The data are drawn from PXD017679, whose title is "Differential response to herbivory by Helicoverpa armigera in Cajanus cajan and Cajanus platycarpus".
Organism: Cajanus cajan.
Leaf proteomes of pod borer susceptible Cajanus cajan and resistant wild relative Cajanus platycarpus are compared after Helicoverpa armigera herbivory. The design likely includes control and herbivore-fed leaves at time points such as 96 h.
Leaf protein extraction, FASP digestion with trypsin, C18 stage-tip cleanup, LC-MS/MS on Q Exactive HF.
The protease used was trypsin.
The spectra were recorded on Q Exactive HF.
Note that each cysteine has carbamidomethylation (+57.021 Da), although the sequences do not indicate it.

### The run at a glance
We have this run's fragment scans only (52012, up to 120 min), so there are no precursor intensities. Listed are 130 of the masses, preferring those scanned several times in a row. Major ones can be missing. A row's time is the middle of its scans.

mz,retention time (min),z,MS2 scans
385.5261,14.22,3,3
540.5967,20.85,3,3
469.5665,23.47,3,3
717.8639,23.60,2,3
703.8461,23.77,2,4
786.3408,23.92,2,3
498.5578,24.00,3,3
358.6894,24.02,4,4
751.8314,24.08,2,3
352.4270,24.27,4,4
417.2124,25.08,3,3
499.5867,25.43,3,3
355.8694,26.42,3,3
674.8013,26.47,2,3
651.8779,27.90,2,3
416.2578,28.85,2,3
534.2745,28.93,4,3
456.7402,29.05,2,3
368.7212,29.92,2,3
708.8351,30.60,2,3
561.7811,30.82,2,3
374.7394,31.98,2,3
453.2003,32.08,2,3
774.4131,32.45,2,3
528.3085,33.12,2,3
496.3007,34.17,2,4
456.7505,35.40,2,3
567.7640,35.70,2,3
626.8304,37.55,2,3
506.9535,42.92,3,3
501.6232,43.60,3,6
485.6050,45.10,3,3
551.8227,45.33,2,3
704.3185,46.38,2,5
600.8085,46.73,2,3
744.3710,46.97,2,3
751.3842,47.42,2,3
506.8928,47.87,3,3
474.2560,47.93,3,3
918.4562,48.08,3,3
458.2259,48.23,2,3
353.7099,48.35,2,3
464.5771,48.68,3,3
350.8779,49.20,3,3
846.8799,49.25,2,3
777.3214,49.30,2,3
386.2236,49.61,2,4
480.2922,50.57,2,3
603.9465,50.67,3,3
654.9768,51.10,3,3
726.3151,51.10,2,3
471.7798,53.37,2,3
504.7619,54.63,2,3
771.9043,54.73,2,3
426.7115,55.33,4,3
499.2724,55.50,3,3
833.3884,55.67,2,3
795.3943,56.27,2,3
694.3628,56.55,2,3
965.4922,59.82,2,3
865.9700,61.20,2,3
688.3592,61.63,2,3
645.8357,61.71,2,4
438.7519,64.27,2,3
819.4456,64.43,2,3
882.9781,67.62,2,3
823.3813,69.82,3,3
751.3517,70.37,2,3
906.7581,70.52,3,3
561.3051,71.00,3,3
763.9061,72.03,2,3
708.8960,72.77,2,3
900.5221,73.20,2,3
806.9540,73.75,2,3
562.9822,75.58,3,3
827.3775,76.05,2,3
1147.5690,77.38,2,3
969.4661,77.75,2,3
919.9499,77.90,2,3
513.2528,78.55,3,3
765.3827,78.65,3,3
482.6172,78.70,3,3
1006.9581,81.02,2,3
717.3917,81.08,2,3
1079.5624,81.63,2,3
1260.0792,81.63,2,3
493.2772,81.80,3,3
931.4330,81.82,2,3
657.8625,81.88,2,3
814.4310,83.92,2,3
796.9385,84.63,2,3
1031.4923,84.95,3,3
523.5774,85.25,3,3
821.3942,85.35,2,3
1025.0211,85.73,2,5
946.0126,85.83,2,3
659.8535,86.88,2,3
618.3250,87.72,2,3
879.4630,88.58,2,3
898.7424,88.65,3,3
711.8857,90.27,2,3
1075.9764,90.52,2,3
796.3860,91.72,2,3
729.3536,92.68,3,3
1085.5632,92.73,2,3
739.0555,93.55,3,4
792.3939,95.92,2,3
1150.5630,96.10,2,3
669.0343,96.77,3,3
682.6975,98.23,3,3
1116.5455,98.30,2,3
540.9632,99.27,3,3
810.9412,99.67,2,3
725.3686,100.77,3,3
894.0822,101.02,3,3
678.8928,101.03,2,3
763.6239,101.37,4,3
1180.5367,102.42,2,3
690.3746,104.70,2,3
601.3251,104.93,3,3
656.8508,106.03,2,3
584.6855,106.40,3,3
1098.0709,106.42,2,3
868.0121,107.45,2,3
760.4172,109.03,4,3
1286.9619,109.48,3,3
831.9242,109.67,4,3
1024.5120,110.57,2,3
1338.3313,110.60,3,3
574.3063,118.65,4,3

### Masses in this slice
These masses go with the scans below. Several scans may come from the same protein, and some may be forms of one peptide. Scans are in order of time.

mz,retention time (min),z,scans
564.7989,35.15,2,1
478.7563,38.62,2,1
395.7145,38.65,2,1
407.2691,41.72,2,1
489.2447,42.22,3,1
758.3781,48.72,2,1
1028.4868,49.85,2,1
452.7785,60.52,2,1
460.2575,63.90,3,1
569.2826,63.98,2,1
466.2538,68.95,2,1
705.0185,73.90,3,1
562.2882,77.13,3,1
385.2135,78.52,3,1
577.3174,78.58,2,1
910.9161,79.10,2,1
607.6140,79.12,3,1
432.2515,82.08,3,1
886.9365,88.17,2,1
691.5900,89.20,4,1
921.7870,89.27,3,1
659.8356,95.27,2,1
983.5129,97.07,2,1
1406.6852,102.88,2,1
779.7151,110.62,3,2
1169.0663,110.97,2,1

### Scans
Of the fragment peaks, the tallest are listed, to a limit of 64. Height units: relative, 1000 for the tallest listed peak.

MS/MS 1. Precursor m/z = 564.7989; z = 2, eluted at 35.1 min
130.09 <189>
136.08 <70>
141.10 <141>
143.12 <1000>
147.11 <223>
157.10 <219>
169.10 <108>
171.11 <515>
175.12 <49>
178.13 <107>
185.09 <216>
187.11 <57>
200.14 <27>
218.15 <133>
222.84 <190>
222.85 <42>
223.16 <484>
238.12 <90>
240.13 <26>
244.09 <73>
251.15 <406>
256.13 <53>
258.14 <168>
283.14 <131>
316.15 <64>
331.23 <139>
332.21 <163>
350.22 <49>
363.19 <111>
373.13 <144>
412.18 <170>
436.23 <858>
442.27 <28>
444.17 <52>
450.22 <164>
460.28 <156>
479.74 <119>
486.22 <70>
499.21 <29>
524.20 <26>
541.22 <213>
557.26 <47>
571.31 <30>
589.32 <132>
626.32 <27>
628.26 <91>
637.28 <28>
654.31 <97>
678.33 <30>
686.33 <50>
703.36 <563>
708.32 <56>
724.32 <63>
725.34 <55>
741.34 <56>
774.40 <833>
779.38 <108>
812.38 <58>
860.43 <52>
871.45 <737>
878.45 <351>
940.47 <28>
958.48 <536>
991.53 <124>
Peak annotations: 147.11 is y1 +K | 363.19 is y3 +SE | 450.22 is y4 +S | 678.33 is y6 +DI | 779.38 is y7 +T | 878.45 is y8 +V | 991.53 is y9 +L | 251.15 is b2 +HL | 350.22 is b3 +V | 130.09 is y1-NH3 | 258.14 is y2-H2O | 860.43 is y8-H2O | 332.21 is b3-H2O | 223.16 is a2 | 316.15 is int VTD
Best hit: HLVTDISSEK, 0.99
From: alpha-amylase (KK1_014835, A0A151SX92)

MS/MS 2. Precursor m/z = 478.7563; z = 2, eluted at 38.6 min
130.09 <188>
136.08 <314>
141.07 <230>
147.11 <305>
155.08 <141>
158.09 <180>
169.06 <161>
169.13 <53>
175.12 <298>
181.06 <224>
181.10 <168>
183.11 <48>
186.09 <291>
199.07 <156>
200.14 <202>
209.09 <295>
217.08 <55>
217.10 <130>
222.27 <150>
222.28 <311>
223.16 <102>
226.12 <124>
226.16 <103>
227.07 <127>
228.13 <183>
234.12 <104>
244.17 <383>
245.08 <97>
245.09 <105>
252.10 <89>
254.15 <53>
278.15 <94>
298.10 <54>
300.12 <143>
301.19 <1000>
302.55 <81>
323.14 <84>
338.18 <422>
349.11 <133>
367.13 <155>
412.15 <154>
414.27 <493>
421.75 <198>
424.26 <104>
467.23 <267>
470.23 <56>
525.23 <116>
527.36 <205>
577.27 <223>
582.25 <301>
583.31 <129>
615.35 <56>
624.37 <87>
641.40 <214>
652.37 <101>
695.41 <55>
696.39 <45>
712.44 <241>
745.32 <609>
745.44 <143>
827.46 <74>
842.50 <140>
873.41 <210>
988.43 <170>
Peak annotations: 147.11 is y1 +K | 244.17 is y2 +P | 301.19 is y3 +G | 414.27 is y4 +I | 527.36 is y5 +I | 641.40 is y6 +N | 712.44 is y7 +A | 827.46 is y8 +D | 245.08 is b2 +ED | 130.09 is y1-NH3 | 226.16 is y2-H2O | 624.37 is y6-NH3 | 695.41 is y7-NH3 | 227.07 is b2-H2O | 298.10 is b3-H2O | 412.15 is b4-H2O | 525.23 is b5-H2O | 217.08 is a2
Best hit: EDANIIGPK, 0.99
From: alpha-amylase (KK1_014835, A0A151SX92)
Probably co-isolated: ANFNDKYDEYR (3+, m/z 478.88): 175.12 is y1 | 186.09 is b2 | 338.18 is y2 | 467.23 is y3 | 582.25 is y4 | 745.32 is y5 | 873.41 is y6 | 988.43 is y7

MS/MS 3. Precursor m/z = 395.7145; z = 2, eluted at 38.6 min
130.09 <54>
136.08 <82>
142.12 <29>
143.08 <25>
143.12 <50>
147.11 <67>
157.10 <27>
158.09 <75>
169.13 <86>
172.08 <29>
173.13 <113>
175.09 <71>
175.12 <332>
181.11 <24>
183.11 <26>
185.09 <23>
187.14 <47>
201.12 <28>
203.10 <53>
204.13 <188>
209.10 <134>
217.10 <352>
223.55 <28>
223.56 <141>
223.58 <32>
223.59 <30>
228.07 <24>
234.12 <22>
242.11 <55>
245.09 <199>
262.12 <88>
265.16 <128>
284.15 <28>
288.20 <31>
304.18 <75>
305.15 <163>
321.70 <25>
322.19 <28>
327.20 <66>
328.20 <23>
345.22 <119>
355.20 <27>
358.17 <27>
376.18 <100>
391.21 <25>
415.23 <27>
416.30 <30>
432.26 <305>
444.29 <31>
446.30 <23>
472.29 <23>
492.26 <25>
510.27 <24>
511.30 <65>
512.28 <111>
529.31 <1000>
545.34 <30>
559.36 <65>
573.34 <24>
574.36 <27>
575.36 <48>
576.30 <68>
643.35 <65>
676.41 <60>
Peak annotations: 175.12 is y1 +R | 288.20 is y2 +I | 345.22 is y3 +G | 432.26 is y4 +S | 529.31 is y5 +P | 265.16 is y5++ | 643.35 is y6 +N | 262.12 is b2 +FN | 158.09 is y1-NH3 | 328.20 is y3-NH3 | 415.23 is y4-NH3 | 511.30 is y5-H2O | 512.28 is y5-NH3 | 245.09 is b2-NH3 | 234.12 is a2 | 157.10 is int PS-CO | 185.09 is int PS | 242.11 is int PSG | 355.20 is int PSGI
Best hit: FNPSGIR, 0.99
From: phospholipid:diacylglycerol acyltransferase (KK1_018249, A0A151T9D0)

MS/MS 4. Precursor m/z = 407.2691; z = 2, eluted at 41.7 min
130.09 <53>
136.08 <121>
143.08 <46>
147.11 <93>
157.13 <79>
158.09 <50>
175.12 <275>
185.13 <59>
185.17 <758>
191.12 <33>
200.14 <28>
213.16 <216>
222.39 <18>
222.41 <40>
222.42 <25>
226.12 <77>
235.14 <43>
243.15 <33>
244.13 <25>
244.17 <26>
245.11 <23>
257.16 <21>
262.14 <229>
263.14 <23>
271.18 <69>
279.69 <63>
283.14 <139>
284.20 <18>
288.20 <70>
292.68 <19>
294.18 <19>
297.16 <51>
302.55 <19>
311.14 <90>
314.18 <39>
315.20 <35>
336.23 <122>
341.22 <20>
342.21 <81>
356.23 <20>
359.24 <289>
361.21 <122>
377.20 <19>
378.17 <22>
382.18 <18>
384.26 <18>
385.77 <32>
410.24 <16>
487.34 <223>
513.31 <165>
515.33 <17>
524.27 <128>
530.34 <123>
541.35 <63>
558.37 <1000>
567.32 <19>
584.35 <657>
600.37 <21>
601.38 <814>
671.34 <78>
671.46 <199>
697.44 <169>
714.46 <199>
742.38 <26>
Peak annotations: 147.11 is y1 +K | 530.34 is y4 +LRN | 601.38 is y5 +A | 714.46 is y6 +L | 213.16 is b2 +VL | 284.20 is b3 +A | 130.09 is y1-NH3 | 243.15 is y2-H2O | 244.13 is y2-NH3 | 513.31 is y4-NH3 | 257.16 is y4-NH3++ | 584.35 is y5-NH3 | 292.68 is y5-NH3++ | 697.44 is y6-NH3 | 185.17 is a2 | 157.13 is int LA-CO | 185.13 is int LA
Best hit: VLALRNK, 0.45 / VLANKLR, 0.15
The fragments do not clearly separate these candidates.
Probably co-isolated: AAFYVDK (2+, m/z 407.21): 143.08 is b2 | 262.14 is y2 | 361.21 is y3 | 524.27 is y4 | 671.34 is y5 | 742.38 is y6

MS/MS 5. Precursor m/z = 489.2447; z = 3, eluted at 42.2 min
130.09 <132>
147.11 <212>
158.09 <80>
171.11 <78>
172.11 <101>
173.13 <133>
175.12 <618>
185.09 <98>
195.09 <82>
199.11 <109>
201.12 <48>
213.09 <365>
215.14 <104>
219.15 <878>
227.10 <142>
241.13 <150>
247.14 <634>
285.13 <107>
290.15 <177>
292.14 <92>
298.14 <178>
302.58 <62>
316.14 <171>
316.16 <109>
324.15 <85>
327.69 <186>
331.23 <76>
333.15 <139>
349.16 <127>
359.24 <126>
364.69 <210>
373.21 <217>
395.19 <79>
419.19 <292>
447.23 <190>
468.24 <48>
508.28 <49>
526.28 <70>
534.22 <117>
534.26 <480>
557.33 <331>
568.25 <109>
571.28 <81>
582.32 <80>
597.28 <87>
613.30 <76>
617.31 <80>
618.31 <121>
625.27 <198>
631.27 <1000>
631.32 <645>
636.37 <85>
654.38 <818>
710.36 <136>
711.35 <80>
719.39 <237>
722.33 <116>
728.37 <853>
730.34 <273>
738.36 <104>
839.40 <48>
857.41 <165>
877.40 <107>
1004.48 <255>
Peak annotations: 175.12 is y1 +R | 447.23 is y4 +GSQ | 534.26 is y5 +S | 631.32 is y6 +P | 316.16 is y6++ | 728.37 is y7 +P | 364.69 is y7++ | 857.41 is y8 +E | 1004.48 is y9 +F | 171.11 is b2 +IG | 738.36 is b7 | 158.09 is y1-NH3 | 613.30 is y6-H2O | 710.36 is y7-H2O | 711.35 is y7-NH3 | 839.40 is y8-H2O | 292.14 is int PGH | 324.15 is int EPP | 349.16 is int GPGH | 568.25 is int PGHFE
Best hit: IGPGHFEPPSGSQR, 0.99
From: alpha-amylase (KK1_014835, A0A151SX92)

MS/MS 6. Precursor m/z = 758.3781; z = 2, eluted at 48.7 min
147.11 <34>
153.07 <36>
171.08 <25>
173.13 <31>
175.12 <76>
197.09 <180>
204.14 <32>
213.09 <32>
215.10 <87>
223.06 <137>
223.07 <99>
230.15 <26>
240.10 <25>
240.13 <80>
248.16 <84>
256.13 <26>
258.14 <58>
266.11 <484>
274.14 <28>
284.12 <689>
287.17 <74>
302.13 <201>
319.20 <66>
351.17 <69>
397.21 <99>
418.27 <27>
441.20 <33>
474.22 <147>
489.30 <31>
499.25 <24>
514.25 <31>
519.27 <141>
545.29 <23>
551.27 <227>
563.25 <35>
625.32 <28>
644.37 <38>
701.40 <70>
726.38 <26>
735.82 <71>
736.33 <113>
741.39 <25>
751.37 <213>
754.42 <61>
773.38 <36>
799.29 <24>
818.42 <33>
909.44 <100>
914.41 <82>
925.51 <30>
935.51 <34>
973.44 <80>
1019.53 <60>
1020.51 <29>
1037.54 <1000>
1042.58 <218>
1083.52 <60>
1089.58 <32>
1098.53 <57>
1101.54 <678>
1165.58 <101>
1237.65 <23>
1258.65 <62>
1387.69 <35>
Peak annotations: nothing assigned
Best hit: unassigned

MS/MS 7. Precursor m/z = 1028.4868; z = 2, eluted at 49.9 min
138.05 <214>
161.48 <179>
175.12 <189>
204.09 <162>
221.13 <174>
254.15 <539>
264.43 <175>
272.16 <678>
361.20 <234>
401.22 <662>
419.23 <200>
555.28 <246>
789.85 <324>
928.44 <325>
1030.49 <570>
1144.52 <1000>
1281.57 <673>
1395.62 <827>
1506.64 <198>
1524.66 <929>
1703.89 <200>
Peak annotations: 175.12 is y1 +R | 361.20 is y2 +W | 555.28 is y4 +GH | 928.44 is y8 | 1144.52 is y10 +DT | 1281.57 is y11 +H | 1395.62 is y12 +N | 1524.66 is y13 +E | 272.16 is b3 +AVT | 419.23 is b4 +F | 1506.64 is y13-H2O | 254.15 is b3-H2O | 401.22 is b4-H2O
Best hit: AVTFIENHDTGSTQGHWR, 0.99
From: alpha-amylase (KK1_014835, A0A151SX92)

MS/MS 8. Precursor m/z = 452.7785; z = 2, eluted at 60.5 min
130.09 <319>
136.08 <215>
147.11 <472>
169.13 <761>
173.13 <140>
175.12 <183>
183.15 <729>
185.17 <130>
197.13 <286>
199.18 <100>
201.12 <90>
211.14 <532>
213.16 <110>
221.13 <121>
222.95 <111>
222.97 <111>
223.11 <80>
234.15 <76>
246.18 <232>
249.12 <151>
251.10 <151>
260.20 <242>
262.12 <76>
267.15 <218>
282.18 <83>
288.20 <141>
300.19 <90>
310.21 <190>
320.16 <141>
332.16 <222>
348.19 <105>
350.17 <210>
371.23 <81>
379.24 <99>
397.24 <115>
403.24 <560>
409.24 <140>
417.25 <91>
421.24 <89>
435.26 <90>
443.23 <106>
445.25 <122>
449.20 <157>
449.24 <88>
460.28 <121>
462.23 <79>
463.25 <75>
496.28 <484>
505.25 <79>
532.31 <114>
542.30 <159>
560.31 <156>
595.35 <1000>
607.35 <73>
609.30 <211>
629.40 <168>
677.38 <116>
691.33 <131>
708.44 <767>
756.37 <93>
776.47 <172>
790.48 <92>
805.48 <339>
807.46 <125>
Peak annotations: 147.11 is y1 +K | 246.18 is y2 +V | 409.24 is y3 +Y | 496.28 is y4 +S | 595.35 is y5 +V | 708.44 is y6 +L | 805.48 is y7 +P | 403.24 is y7++ | 197.13 is b2 +VP | 310.21 is b3 +L | 130.09 is y1-NH3 | 169.13 is a2 | 183.15 is int PL-CO | 185.17 is int LV-CO | 211.14 is int PL | 213.16 is int LV | 223.11 is int SY-CO | 251.10 is int SY | 282.18 is int LVS-H2O | 300.19 is int LVS | 332.16 is int VSY-H2O | 350.17 is int VSY | 397.24 is int PLVS | 449.24 is int VSYV | 463.25 is int LVSY | 560.31 is int PLVSY | 136.08 is imm(Y)
Best hit: VPLVSYVK, 0.99
From: alpha-amylase (KK1_014835, A0A151SX92)

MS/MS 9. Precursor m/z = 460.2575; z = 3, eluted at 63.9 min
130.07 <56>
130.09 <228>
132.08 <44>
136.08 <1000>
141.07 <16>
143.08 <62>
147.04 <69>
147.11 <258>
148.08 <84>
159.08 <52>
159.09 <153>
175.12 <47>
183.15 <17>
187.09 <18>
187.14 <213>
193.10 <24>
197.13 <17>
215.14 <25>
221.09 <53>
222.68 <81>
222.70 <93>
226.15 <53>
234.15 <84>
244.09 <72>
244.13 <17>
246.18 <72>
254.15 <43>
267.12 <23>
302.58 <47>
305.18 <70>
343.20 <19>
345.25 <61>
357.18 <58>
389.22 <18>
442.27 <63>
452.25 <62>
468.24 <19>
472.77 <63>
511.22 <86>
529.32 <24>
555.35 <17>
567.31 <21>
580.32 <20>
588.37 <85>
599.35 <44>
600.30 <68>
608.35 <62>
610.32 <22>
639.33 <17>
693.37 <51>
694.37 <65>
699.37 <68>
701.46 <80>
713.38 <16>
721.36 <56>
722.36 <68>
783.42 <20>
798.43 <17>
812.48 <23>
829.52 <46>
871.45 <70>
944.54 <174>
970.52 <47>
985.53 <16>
Peak annotations: 147.11 is y1 +K | 246.18 is y2 +V | 345.25 is y3 +V | 588.37 is y5 +KD | 701.46 is y6 +L | 829.52 is y7 +Q | 944.54 is y8 +D | 472.77 is y8++ | 529.32 is y9++ +I | 608.35 is y11++ +GT | 221.09 is b2 +YG | 130.09 is y1-NH3 | 442.27 is y4-H2O | 812.48 is y7-NH3 | 599.35 is y11-H2O++ | 193.10 is a2 | 141.07 is int GT-H2O | 159.08 is int GT | 187.14 is int TI-CO | 197.13 is int TI-H2O | 215.14 is int TI | 244.09 is int DQ | 244.13 is int KD | 343.20 is int KDV | 357.18 is int IDQ | 136.08 is imm(Y)
Best hit: YGTIDQLKDVVK, 0.99
From: alpha-amylase (KK1_014835, A0A151SX92)

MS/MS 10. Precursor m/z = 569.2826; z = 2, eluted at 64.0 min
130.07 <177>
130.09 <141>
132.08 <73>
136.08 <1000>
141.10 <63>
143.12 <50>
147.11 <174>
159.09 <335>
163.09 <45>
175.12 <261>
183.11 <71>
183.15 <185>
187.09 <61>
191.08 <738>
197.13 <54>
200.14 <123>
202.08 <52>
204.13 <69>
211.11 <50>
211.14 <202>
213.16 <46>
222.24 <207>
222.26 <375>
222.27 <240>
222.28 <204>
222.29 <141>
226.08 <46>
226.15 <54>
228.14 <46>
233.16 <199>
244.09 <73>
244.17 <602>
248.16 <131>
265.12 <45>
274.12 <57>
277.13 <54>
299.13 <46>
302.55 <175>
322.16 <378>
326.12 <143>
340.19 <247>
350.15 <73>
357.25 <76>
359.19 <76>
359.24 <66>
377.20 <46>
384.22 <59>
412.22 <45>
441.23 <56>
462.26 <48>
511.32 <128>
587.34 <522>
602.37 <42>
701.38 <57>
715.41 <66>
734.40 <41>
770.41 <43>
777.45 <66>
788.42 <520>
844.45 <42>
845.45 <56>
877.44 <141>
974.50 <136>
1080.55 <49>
Peak annotations: 147.11 is y1 +K | 248.16 is y2 +T | 377.20 is y3 +E | 587.34 is y5 +PL | 701.38 is y6 +N | 788.42 is y7 +S | 974.50 is y8 +W | 350.15 is b2 +YW | 130.09 is y1-NH3 | 359.19 is y3-H2O | 770.41 is y7-H2O | 322.16 is a2 | 299.13 is int SNP | 340.19 is int PLE | 412.22 is int SNPL | 441.23 is int PLET | 136.08 is imm(Y) | 159.09 is imm(W)
Best hit: YWSNPLETK, 0.99
From: phospholipid:diacylglycerol acyltransferase (KK1_018249, A0A151T9D0)

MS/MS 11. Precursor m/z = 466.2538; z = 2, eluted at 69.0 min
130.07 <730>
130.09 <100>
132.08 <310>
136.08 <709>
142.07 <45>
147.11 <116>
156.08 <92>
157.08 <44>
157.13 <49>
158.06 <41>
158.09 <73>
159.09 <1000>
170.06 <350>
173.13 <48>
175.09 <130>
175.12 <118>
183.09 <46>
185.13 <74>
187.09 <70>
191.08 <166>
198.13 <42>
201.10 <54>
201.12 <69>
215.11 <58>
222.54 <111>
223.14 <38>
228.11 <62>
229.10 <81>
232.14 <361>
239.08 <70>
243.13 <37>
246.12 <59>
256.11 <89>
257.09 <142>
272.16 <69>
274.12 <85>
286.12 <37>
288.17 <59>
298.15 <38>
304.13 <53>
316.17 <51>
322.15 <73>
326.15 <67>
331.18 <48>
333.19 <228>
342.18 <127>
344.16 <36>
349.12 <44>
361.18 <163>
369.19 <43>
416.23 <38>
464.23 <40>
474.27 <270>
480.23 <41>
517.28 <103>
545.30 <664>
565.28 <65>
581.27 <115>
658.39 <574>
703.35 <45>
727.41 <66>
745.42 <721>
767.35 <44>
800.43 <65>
Peak annotations: 175.12 is y1 +R | 232.14 is y2 +G | 361.18 is y3 +E | 474.27 is y4 +L | 545.30 is y5 +A | 658.39 is y6 +L | 745.42 is y7 +S | 274.12 is b2 +WS | 158.09 is y1-NH3 | 215.11 is y2-NH3 | 344.16 is y3-NH3 | 727.41 is y7-H2O | 256.11 is b2-H2O | 369.19 is b3-H2O | 246.12 is a2 | 157.13 is int LA-CO | 173.13 is int SL-CO | 185.13 is int LA | 201.12 is int SL | 243.13 is int LE | 272.16 is int SLA | 159.09 is imm(W)
Best hit: WSLALEGR, 0.99
From: alpha-amylase (KK1_014835, A0A151SX92)

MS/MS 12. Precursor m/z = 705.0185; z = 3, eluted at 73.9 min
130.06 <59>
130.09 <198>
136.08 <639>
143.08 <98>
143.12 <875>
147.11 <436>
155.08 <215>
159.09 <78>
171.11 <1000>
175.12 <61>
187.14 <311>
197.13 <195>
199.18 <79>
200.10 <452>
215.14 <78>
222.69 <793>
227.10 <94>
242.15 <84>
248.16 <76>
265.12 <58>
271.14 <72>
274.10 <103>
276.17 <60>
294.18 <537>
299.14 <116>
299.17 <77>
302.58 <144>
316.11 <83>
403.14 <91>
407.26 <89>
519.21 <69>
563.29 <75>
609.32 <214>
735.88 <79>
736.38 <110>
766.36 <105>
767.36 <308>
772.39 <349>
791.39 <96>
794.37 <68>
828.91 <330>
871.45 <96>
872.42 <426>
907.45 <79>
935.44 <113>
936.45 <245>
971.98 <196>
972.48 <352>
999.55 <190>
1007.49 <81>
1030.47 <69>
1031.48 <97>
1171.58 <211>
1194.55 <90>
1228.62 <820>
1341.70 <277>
Peak annotations: 147.11 is y1 +K | 294.18 is y2 +F | 407.26 is y3 +I | 609.32 is y5 +SD | 772.39 is y6 +Y | 871.45 is y7 +V | 999.55 is y8 +K | 1228.62 is y11 +GGD | 1341.70 is y12 +L | 735.88 is y13++ +E | 828.91 is y15++ +GE | 872.42 is y16++ +S | 936.45 is y18++ +GA | 971.98 is y19++ +A | 1007.49 is y20++ +A | 171.11 is b2 +VA | 242.15 is b3 +A | 299.17 is b4 +G | 130.09 is y1-NH3 | 276.17 is y2-H2O | 791.39 is y14-H2O++ | 143.12 is a2 | 143.08 is int AA | 200.10 is int AAG | 271.14 is int AAGA | 274.10 is int SGE | 316.11 is int GEE | 403.14 is int SGEE | 136.08 is imm(Y) | 736.38 is y13++ 13C | 972.48 is y19++ 13C
Best hit: VAAGASGEELGGDKVYSDIFK, 0.99
From: phospholipid:diacylglycerol acyltransferase (KK1_018249, A0A151T9D0)

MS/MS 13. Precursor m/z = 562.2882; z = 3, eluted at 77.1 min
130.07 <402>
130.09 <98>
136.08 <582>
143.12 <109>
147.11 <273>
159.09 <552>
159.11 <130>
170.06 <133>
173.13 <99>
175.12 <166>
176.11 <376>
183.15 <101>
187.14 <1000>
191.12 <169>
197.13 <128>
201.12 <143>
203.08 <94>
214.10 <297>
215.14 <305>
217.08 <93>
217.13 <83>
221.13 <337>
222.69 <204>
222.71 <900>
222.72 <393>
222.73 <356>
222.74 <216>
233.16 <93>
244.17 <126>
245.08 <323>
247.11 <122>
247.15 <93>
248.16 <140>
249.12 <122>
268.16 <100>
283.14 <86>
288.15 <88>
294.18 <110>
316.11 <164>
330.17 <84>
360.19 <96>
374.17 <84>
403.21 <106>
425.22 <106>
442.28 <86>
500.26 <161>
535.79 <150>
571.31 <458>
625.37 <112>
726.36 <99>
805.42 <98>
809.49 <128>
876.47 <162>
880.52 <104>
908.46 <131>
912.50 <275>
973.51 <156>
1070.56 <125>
Peak annotations: 147.11 is y1 +K | 248.16 is y2 +T | 571.31 is y5 +PPE | 805.42 is y7 +PH | 403.21 is y7++ | 876.47 is y8 +A | 973.51 is y9 +P | 1070.56 is y10 +P | 535.79 is y10++ | 500.26 is y13+++ +WEI | 130.09 is y1-NH3 | 159.09 is imm(W)
Best hit: WWEIPPAPHPPETK, 0.95
From: alpha-amylase (KK1_014835, A0A151SX92)

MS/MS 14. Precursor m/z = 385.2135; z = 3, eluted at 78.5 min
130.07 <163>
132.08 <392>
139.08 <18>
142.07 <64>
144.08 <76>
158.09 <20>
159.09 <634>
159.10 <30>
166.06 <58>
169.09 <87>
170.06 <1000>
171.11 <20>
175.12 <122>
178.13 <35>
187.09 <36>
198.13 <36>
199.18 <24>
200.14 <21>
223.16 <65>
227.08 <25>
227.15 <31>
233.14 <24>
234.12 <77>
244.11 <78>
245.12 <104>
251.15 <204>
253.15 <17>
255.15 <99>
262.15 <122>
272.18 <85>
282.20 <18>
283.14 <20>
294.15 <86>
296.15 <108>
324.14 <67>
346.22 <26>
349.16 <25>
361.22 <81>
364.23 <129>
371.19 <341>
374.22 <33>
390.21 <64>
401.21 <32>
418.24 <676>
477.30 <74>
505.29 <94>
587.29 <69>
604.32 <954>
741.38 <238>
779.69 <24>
Peak annotations: 175.12 is y1 +R | 262.15 is y2 +S | 361.22 is y3 +V | 418.24 is y4 +G | 604.32 is y5 +W | 741.38 is y6 +H | 371.19 is y6++ | 158.09 is y1-NH3 | 245.12 is y2-NH3 | 401.21 is y4-NH3 | 587.29 is y5-NH3 | 294.15 is y5-NH3++ | 272.18 is a2 | 223.16 is int LH-CO | 244.11 is int WG | 251.15 is int LH | 296.15 is int HW-CO | 324.14 is int HW | 364.23 is int ILH | 159.09 is imm(W)
Best hit: WILHWGVSR, 0.99
From: alpha-amylase (KK1_014835, A0A151SX92)

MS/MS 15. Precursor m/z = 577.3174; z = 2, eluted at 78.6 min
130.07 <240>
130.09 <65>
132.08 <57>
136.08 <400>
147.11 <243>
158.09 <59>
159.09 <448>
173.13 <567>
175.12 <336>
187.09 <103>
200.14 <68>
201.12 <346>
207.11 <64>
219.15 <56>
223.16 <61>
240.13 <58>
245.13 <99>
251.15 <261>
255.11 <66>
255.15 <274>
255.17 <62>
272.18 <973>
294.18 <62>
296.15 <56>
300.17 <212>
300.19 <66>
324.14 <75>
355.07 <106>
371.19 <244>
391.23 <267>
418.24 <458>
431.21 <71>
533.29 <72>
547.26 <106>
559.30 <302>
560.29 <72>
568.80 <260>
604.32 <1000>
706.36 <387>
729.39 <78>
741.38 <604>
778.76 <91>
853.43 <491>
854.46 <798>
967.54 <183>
Same neutral mass as scan 14, in a different charge state and at about the same time. Recurring here: scan 14's y1, y4, y5, y6 and y6++.
Peak annotations: 175.12 is y1 +R | 418.24 is y4 +GVS | 604.32 is y5 +W | 741.38 is y6 +H | 371.19 is y6++ | 854.46 is y7 +L | 967.54 is y8 +I | 300.17 is b2 +WI | 158.09 is y1-NH3 | 245.13 is y2-NH3 | 272.18 is a2 | 568.80 is precursor-NH3++ | 223.16 is int LH-CO | 251.15 is int LH | 296.15 is int HW-CO | 324.14 is int HW | 159.09 is imm(W)
Best hit: WILHWGVSR, 0.99
From: alpha-amylase (KK1_014835, A0A151SX92)
Probably co-isolated: SLVFFGNVNR (2+, m/z 576.81): 201.12 is b2 | 300.19 is b3 | 559.30 is y5 | 706.36 is y6 | 853.43 is y7

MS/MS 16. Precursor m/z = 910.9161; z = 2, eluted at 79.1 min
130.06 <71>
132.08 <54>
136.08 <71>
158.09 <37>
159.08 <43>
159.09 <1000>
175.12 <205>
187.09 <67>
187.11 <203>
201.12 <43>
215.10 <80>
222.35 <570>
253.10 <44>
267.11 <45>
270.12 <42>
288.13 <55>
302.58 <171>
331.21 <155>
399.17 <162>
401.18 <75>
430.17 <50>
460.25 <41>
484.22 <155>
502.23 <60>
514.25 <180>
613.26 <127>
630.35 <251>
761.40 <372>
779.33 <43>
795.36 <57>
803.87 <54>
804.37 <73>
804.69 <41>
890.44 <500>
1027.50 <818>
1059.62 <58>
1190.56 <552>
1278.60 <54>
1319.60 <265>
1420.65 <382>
Peak annotations: 175.12 is y1 +R | 331.21 is y3 +GV | 460.25 is y4 +E | 630.35 is y6 +GL | 761.40 is y7 +M | 890.44 is y8 +E | 1027.50 is y9 +H | 514.25 is y9++ | 1190.56 is y10 +Y | 1319.60 is y11 +E | 1420.65 is y12 +T | 803.87 is y13++ +W | 215.10 is b2 +DV | 401.18 is b3 +W | 502.23 is b4 +T | 158.09 is y1-NH3 | 795.36 is y13-NH3++ | 484.22 is b4-H2O | 613.26 is b5-H2O | 187.11 is a2 | 267.11 is int HE | 270.12 is int WT-H2O | 288.13 is int WT | 430.17 is int EYH | 136.08 is imm(Y) | 159.09 is imm(W) | 804.37 is y13++ 13C
Best hit: DVWTEYHEMGLEGVR, 0.99
From: phospholipid:diacylglycerol acyltransferase (KK1_018249, A0A151T9D0)

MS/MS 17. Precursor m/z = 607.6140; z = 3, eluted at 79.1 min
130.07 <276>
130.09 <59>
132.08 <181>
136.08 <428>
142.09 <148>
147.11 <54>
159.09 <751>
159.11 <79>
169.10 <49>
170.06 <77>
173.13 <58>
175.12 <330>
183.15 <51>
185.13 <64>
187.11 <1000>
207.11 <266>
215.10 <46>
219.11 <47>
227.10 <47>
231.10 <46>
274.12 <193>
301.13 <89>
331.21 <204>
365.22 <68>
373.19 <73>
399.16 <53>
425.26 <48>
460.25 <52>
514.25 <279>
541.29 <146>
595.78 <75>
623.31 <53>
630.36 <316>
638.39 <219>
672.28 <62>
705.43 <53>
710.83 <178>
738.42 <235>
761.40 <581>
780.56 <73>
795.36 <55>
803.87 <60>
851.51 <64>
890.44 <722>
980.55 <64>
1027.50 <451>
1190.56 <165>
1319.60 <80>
The same neutral mass as scan 16, in a different charge state and at about the same time. Recurring here: that scan's y6, y7, y8, y9, y9++, y10, y11 and y13++.
Peak annotations: 175.12 is y1 +R | 331.21 is y3 +GV | 460.25 is y4 +E | 630.36 is y6 +GL | 761.40 is y7 +M | 890.44 is y8 +E | 1027.50 is y9 +H | 514.25 is y9++ | 1190.56 is y10 +Y | 595.78 is y10++ | 1319.60 is y11 +E | 710.83 is y12++ +T | 803.87 is y13++ +W | 215.10 is b2 +DV | 795.36 is y13-NH3++ | 672.28 is b11-H2O++ | 187.11 is a2 | 373.19 is a3 | 231.10 is int TE | 301.13 is int YH | 136.08 is imm(Y) | 159.09 is imm(W)
Best hit: DVWTEYHEMGLEGVR, 0.99
From: phospholipid:diacylglycerol acyltransferase (KK1_018249, A0A151T9D0)

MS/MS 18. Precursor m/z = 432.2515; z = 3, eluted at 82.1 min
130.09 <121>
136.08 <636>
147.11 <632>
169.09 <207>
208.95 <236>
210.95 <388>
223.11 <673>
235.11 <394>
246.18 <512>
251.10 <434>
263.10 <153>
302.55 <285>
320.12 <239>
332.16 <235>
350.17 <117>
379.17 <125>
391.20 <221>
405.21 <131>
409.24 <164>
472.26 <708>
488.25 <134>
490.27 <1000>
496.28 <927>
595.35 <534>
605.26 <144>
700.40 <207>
Relative to scan 8, the neutral mass is about 390.19 Da heavier. Shared peaks include scan 8's y1, y2, y3, y4 and y5. Moved by the same mass: scan 8's b3 to 700.40 (b6 here).
Peak annotations: 147.11 is y1 +K | 246.18 is y2 +V | 409.24 is y3 +Y | 496.28 is y4 +S | 595.35 is y5 +V | 263.10 is b2 +DF | 391.20 is b3 +K | 490.27 is b4 +V | 700.40 is b6 +PL | 130.09 is y1-NH3 | 472.26 is b4-H2O | 235.11 is a2 | 223.11 is int SY-CO | 251.10 is int SY | 332.16 is int VSY-H2O | 350.17 is int VSY | 136.08 is imm(Y)
Best hit: DFKVPLVSYVK, 0.99
From: alpha-amylase (KK1_014835, A0A151SX92)

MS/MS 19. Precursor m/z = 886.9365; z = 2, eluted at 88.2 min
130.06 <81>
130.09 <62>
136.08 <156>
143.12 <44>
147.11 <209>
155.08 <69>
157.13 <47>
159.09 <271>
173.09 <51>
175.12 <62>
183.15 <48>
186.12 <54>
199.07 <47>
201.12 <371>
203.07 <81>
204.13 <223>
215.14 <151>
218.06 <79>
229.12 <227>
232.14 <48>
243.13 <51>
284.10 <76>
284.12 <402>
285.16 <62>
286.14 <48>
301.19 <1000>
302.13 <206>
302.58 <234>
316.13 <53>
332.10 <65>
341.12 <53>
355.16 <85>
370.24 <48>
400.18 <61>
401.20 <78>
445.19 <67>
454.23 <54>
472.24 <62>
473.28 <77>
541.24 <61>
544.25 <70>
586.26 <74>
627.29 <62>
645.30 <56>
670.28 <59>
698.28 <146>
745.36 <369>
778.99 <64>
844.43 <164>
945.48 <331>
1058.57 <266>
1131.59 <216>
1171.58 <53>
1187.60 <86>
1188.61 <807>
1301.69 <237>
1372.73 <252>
Peak annotations: 147.11 is y1 +K | 204.13 is y2 +G | 301.19 is y3 +P | 745.36 is y7 | 844.43 is y8 +V | 945.48 is y9 +T | 1058.57 is y10 +L | 1187.60 is y11 +E | 229.12 is b2 +DL | 286.14 is b3 +G | 400.18 is b4 +N | 586.26 is b5 +W | 130.09 is y1-NH3 | 186.12 is y2-H2O | 698.28 is b6-NH3 | 201.12 is a2 | 155.08 is int PG | 215.14 is int LT | 218.06 is int GC | 243.13 is int EL | 285.16 is int LGN | 316.13 is int WE | 332.10 is int GCN | 445.19 is int GCNL | 159.09 is imm(W)
Best hit: DLGNWELTVGCNLPGK, 0.99
From: alpha-amylase (KK1_014835, A0A151SX92)
Probably co-isolated: DSVVALGGQSWTVQLGR (2+, m/z 886.97): 175.12 is y1 | 203.07 is b2 | 232.14 is y2 | 302.13 is b3 | 401.20 is b4 | 472.24 is b5 | 473.28 is y4 | 1131.59 is y10 | 1188.61 is y11 | 1301.69 is y12 | 1372.73 is y13

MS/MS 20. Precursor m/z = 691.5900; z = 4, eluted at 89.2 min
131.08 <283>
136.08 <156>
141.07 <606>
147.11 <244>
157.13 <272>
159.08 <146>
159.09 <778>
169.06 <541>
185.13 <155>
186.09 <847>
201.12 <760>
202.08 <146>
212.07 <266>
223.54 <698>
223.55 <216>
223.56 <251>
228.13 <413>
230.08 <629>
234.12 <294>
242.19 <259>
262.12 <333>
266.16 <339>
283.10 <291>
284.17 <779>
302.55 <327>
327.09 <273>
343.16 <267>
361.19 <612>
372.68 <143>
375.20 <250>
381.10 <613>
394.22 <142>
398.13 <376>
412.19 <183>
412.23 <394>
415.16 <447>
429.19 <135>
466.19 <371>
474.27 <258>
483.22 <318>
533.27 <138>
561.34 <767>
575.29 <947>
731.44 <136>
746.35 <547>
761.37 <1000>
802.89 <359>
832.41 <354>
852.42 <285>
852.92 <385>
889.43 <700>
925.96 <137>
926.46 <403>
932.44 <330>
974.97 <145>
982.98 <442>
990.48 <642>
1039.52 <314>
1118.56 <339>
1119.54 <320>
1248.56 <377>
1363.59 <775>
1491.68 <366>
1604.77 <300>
Peak annotations: 147.11 is y1 +K | 284.17 is y2 +H | 412.23 is y3 +Q | 575.29 is y4 +Y | 761.37 is y5 +W | 832.41 is y6 +A | 889.43 is y7 +G | 990.48 is y8 +T | 1248.56 is y10 +EE | 1363.59 is y11 +D | 1491.68 is y12 +K | 746.35 is y12++ | 1604.77 is y13 +L | 802.89 is y13++ | 852.42 is y14++ +V | 925.96 is y15++ +F | 982.98 is y16++ +N | 1039.52 is y17++ +I | 1118.56 is y19++ +SA | 186.09 is b2 +AN | 415.16 is b4 +ND | 266.16 is y2-H2O | 394.22 is y3-H2O | 372.68 is y5-NH3++ | 169.06 is b2-NH3 | 283.10 is b3-NH3 | 398.13 is b4-NH3 | 131.08 is int SA-CO | 141.07 is int SA-H2O | 157.13 is int AI-CO | 159.08 is int SA | 185.13 is int AI | 201.12 is int IS | 202.08 is int ND-CO | 228.13 is int IN | 230.08 is int ND | 234.12 is int NF-CO | 242.19 is int LK | 262.12 is int NF | 343.16 is int NDI | 361.19 is int NFV | 375.20 is int INF | 429.19 is int YQH | 474.27 is int INFV | 136.08 is imm(Y) | 159.09 is imm(W) | 852.92 is y14++ 13C
Best hit: ANNDISAINFVLKDEETGAWYQHK, 0.99
From: alpha-amylase (KK1_014835, A0A151SX92)

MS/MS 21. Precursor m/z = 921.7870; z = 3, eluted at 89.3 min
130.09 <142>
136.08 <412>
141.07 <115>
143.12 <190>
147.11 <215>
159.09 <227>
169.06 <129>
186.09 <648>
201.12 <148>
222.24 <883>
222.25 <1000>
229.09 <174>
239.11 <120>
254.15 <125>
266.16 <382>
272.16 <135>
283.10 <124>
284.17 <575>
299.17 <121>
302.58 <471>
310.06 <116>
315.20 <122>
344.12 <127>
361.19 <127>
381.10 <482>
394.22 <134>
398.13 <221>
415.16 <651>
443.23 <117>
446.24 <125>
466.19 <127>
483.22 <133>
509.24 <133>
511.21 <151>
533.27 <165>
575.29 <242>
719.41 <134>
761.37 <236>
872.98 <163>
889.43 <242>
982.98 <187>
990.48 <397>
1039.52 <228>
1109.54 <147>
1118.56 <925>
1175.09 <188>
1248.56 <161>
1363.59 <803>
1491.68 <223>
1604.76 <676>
Same neutral mass as scan 20, in a different charge state and at about the same time. The peaks in common include that scan's y8, y10, y11, y12, y13, y16++, y17++ and y19++.
Peak annotations: 147.11 is y1 +K | 284.17 is y2 +H | 575.29 is y4 +YQ | 761.37 is y5 +W | 889.43 is y7 +GA | 990.48 is y8 +T | 1248.56 is y10 +EE | 1363.59 is y11 +D | 1491.68 is y12 +K | 1604.76 is y13 +L | 982.98 is y16++ +NFV | 1039.52 is y17++ +I | 1118.56 is y19++ +SA | 1175.09 is y20++ +I | 186.09 is b2 +AN | 415.16 is b4 +ND | 130.09 is y1-NH3 | 266.16 is y2-H2O | 394.22 is y3-H2O | 1109.54 is y19-H2O++ | 169.06 is b2-NH3 | 283.10 is b3-NH3 | 398.13 is b4-NH3 | 511.21 is b5-NH3 | 201.12 is int IS | 229.09 is int NN | 254.15 is int ISA-H2O | 272.16 is int ISA | 299.17 is int AIN | 344.12 is int NND | 361.19 is int NFV | 446.24 is int AINF | 136.08 is imm(Y) | 159.09 is imm(W)
Best hit: ANNDISAINFVLKDEETGAWYQHK, 0.99
From: alpha-amylase (KK1_014835, A0A151SX92)

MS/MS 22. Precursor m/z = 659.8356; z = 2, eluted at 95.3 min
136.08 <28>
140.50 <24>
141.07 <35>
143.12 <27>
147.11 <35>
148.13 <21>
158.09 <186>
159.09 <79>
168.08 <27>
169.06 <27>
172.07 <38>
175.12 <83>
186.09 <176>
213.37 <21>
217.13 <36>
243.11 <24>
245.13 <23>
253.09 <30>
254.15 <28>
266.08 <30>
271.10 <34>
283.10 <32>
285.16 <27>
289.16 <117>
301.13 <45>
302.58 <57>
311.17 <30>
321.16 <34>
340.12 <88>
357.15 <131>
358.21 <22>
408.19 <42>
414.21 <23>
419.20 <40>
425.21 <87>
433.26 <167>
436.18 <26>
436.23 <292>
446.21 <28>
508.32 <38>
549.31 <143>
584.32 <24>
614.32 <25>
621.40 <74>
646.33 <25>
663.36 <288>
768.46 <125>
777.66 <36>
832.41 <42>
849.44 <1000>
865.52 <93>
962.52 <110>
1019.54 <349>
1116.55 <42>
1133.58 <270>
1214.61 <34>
Peak annotations: 175.12 is y1 +R | 289.16 is y3 +GG | 436.23 is y4 +F | 549.31 is y5 +I | 663.36 is y6 +N | 849.44 is y7 +W | 962.52 is y8 +I | 1019.54 is y9 +G | 1133.58 is y10 +N | 186.09 is b2 +NA | 357.15 is b4 +NG | 419.20 is y4-NH3 | 646.33 is y6-NH3 | 832.41 is y7-NH3 | 1116.55 is y10-NH3 | 168.08 is b2-H2O | 169.06 is b2-NH3 | 283.10 is b3-NH3 | 340.12 is b4-NH3 | 158.09 is a2 | 172.07 is int NG | 243.11 is int ANG | 285.16 is int NGI | 301.13 is int WN | 414.21 is int IWN | 159.09 is imm(W)
Best hit: NANGIWNIFGGR, 0.99
From: alpha-amylase (KK1_014835, A0A151SX92)

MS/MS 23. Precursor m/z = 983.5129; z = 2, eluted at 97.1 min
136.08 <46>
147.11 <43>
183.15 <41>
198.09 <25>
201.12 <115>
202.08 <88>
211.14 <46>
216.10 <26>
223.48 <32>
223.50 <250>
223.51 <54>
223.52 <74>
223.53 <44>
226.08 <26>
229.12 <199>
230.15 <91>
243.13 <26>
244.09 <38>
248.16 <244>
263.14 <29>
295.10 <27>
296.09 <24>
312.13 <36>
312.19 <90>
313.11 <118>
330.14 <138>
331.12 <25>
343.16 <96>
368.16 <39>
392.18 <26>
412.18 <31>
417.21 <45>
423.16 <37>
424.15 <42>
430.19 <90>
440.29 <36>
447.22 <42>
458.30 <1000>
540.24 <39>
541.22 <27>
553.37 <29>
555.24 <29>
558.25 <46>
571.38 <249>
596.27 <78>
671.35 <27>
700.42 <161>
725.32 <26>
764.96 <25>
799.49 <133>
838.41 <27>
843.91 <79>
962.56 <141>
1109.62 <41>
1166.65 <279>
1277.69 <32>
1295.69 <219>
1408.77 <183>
Peak annotations: 147.11 is y1 +K | 248.16 is y2 +T | 458.30 is y4 +PI | 571.38 is y5 +L | 700.42 is y6 +E | 799.49 is y7 +V | 962.56 is y8 +Y | 1109.62 is y9 +F | 1166.65 is y10 +G | 1295.69 is y11 +E | 1408.77 is y12 +L | 229.12 is b2 +VE | 343.16 is b3 +N | 430.19 is b4 +S | 558.25 is b5 +Q | 230.15 is y2-H2O | 440.29 is y4-H2O | 553.37 is y5-H2O | 1277.69 is y11-H2O | 412.18 is b4-H2O | 540.24 is b5-H2O | 541.22 is b5-NH3 | 201.12 is a2 | 183.15 is int LP-CO | 198.09 is int SQ-H2O | 202.08 is int NS | 211.14 is int LP | 216.10 is int SQ | 226.08 is int EN-H2O | 243.13 is int LE | 244.09 is int EN | 263.14 is int YV | 312.13 is int NSQ-H2O | 312.19 is int PIT | 313.11 is int ENS-H2O | 330.14 is int NSQ | 331.12 is int ENS | 368.16 is int GFY | 392.18 is int YVE | 447.22 is int LEGF | 136.08 is imm(Y)
Best hit: VENSQLEGFYVELPITK, 0.99
From: alpha-amylase (KK1_014835, A0A151SX92)

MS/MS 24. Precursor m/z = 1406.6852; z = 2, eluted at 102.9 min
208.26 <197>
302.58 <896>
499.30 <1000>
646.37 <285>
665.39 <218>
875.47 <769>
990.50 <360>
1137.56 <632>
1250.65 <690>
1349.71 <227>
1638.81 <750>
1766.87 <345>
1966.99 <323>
Peak annotations: 499.30 is y4 | 646.37 is y5 +F | 875.47 is y7 +QT | 990.50 is y8 +D | 1137.56 is y9 +F | 1250.65 is y10 +L | 1349.71 is y11 +V | 1638.81 is y14 +SSD | 1766.87 is y15 +Q | 1966.99 is y17 +SL
Best hit: ATNTDTLESLQSSDVLFDQTFPINR, 0.90
From: alpha-amylase (KK1_014835, A0A151SX92)

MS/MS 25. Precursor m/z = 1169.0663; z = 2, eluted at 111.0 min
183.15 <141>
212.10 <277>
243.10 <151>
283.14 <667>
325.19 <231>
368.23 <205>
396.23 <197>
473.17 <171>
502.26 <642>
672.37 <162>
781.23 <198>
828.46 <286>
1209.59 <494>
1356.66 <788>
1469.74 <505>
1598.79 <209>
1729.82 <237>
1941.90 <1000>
Peak annotations: 502.26 is y4 | 672.37 is y6 +GL | 828.46 is y8 +GV | 1209.59 is y11 +SMY | 1356.66 is y12 +F | 1469.74 is y13 +I | 1598.79 is y14 +E | 1729.82 is y15 +M | 1941.90 is y17 +PD | 325.19 is b3 +LPN | 396.23 is b4 +A | 183.15 is a2 | 368.23 is a4 | 212.10 is int PN | 283.14 is int PNA | 473.17 is int PDME
Best hit: LPNAPDMEIFSMYGVGLPTER, 0.99
From: phospholipid:diacylglycerol acyltransferase (KK1_018249, A0A151T9D0)

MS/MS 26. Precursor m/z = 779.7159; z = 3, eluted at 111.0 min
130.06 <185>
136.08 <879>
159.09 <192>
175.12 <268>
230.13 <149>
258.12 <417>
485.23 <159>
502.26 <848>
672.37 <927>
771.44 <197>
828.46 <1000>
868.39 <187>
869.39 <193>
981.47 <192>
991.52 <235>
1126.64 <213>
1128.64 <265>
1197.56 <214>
The same neutral mass as scan 25, in a different charge state and at about the same time. The peaks in common include that scan's y4, y6 and y8.
Peak annotations: 175.12 is y1 +R | 502.26 is y4 +PTE | 672.37 is y6 +GL | 771.44 is y7 +V | 828.46 is y8 +G | 991.52 is y9 +Y | 868.39 is b8 | 981.47 is b9 +I | 485.23 is y4-NH3 | 1197.56 is b11-H2O | 136.08 is imm(Y) | 869.39 is b8 13C
Best hit: LPNAPDMEIFSMYGVGLPTER, 0.90
From: phospholipid:diacylglycerol acyltransferase (KK1_018249, A0A151T9D0)

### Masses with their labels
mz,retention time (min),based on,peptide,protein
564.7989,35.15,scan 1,HLVTDISSEK,alpha-amylase (A0A151SX92)
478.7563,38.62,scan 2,EDANIIGPK,alpha-amylase (A0A151SX92)
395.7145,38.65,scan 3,FNPSGIR,phospholipid:diacylglycerol acyltransferase (A0A151T9D0)
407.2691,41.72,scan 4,VLALRNK (only a guess),-
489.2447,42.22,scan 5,IGPGHFEPPSGSQR,alpha-amylase (A0A151SX92)
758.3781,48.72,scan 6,unassigned,-
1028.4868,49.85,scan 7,AVTFIENHDTGSTQGHWR,alpha-amylase (A0A151SX92)
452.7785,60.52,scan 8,VPLVSYVK,alpha-amylase (A0A151SX92)
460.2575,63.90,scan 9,YGTIDQLKDVVK,alpha-amylase (A0A151SX92)
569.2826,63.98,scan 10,YWSNPLETK,phospholipid:diacylglycerol acyltransferase (A0A151T9D0)
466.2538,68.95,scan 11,WSLALEGR,alpha-amylase (A0A151SX92)
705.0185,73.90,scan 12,VAAGASGEELGGDKVYSDIFK,phospholipid:diacylglycerol acyltransferase (A0A151T9D0)
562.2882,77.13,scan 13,WWEIPPAPHPPETK,alpha-amylase (A0A151SX92)
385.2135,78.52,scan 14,WILHWGVSR,alpha-amylase (A0A151SX92)
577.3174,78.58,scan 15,WILHWGVSR,alpha-amylase (A0A151SX92)
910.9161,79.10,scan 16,DVWTEYHEMGLEGVR,phospholipid:diacylglycerol acyltransferase (A0A151T9D0)
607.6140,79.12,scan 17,DVWTEYHEMGLEGVR,phospholipid:diacylglycerol acyltransferase (A0A151T9D0)
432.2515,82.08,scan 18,DFKVPLVSYVK,alpha-amylase (A0A151SX92)
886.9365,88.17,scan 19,DLGNWELTVGCNLPGK,alpha-amylase (A0A151SX92)
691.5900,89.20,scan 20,ANNDISAINFVLKDEETGAWYQHK,alpha-amylase (A0A151SX92)
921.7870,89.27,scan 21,ANNDISAINFVLKDEETGAWYQHK,alpha-amylase (A0A151SX92)
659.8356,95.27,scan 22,NANGIWNIFGGR,alpha-amylase (A0A151SX92)
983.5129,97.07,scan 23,VENSQLEGFYVELPITK,alpha-amylase (A0A151SX92)
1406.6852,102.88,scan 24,ATNTDTLESLQSSDVLFDQTFPINR,alpha-amylase (A0A151SX92)
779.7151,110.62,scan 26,LPNAPDMEIFSMYGVGLPTER,phospholipid:diacylglycerol acyltransferase (A0A151T9D0)
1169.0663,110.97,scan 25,LPNAPDMEIFSMYGVGLPTER,phospholipid:diacylglycerol acyltransferase (A0A151T9D0)

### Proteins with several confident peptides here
- Scans 1, 2, 5, 7, 8, 9, 11, 13, 14, 15, 18, 19, 20, 21, 22, 23 and 24: 15 peptides of alpha-amylase (KK1_014835, A0A151SX92). These scans cover residues 80-104, 121-145, 198-221, 224-243, 282-298, 344-357, 458-467, 598-609, 633-644, 825-842 and 917-938 of its 946 residues.
- Scans 3, 10, 12, 16, 17, 25 and 26: 5 peptides of phospholipid:diacylglycerol acyltransferase (KK1_018249, A0A151T9D0). These scans cover residues 366-380, 430-459, 523-529 and 570-590 of its 599 residues.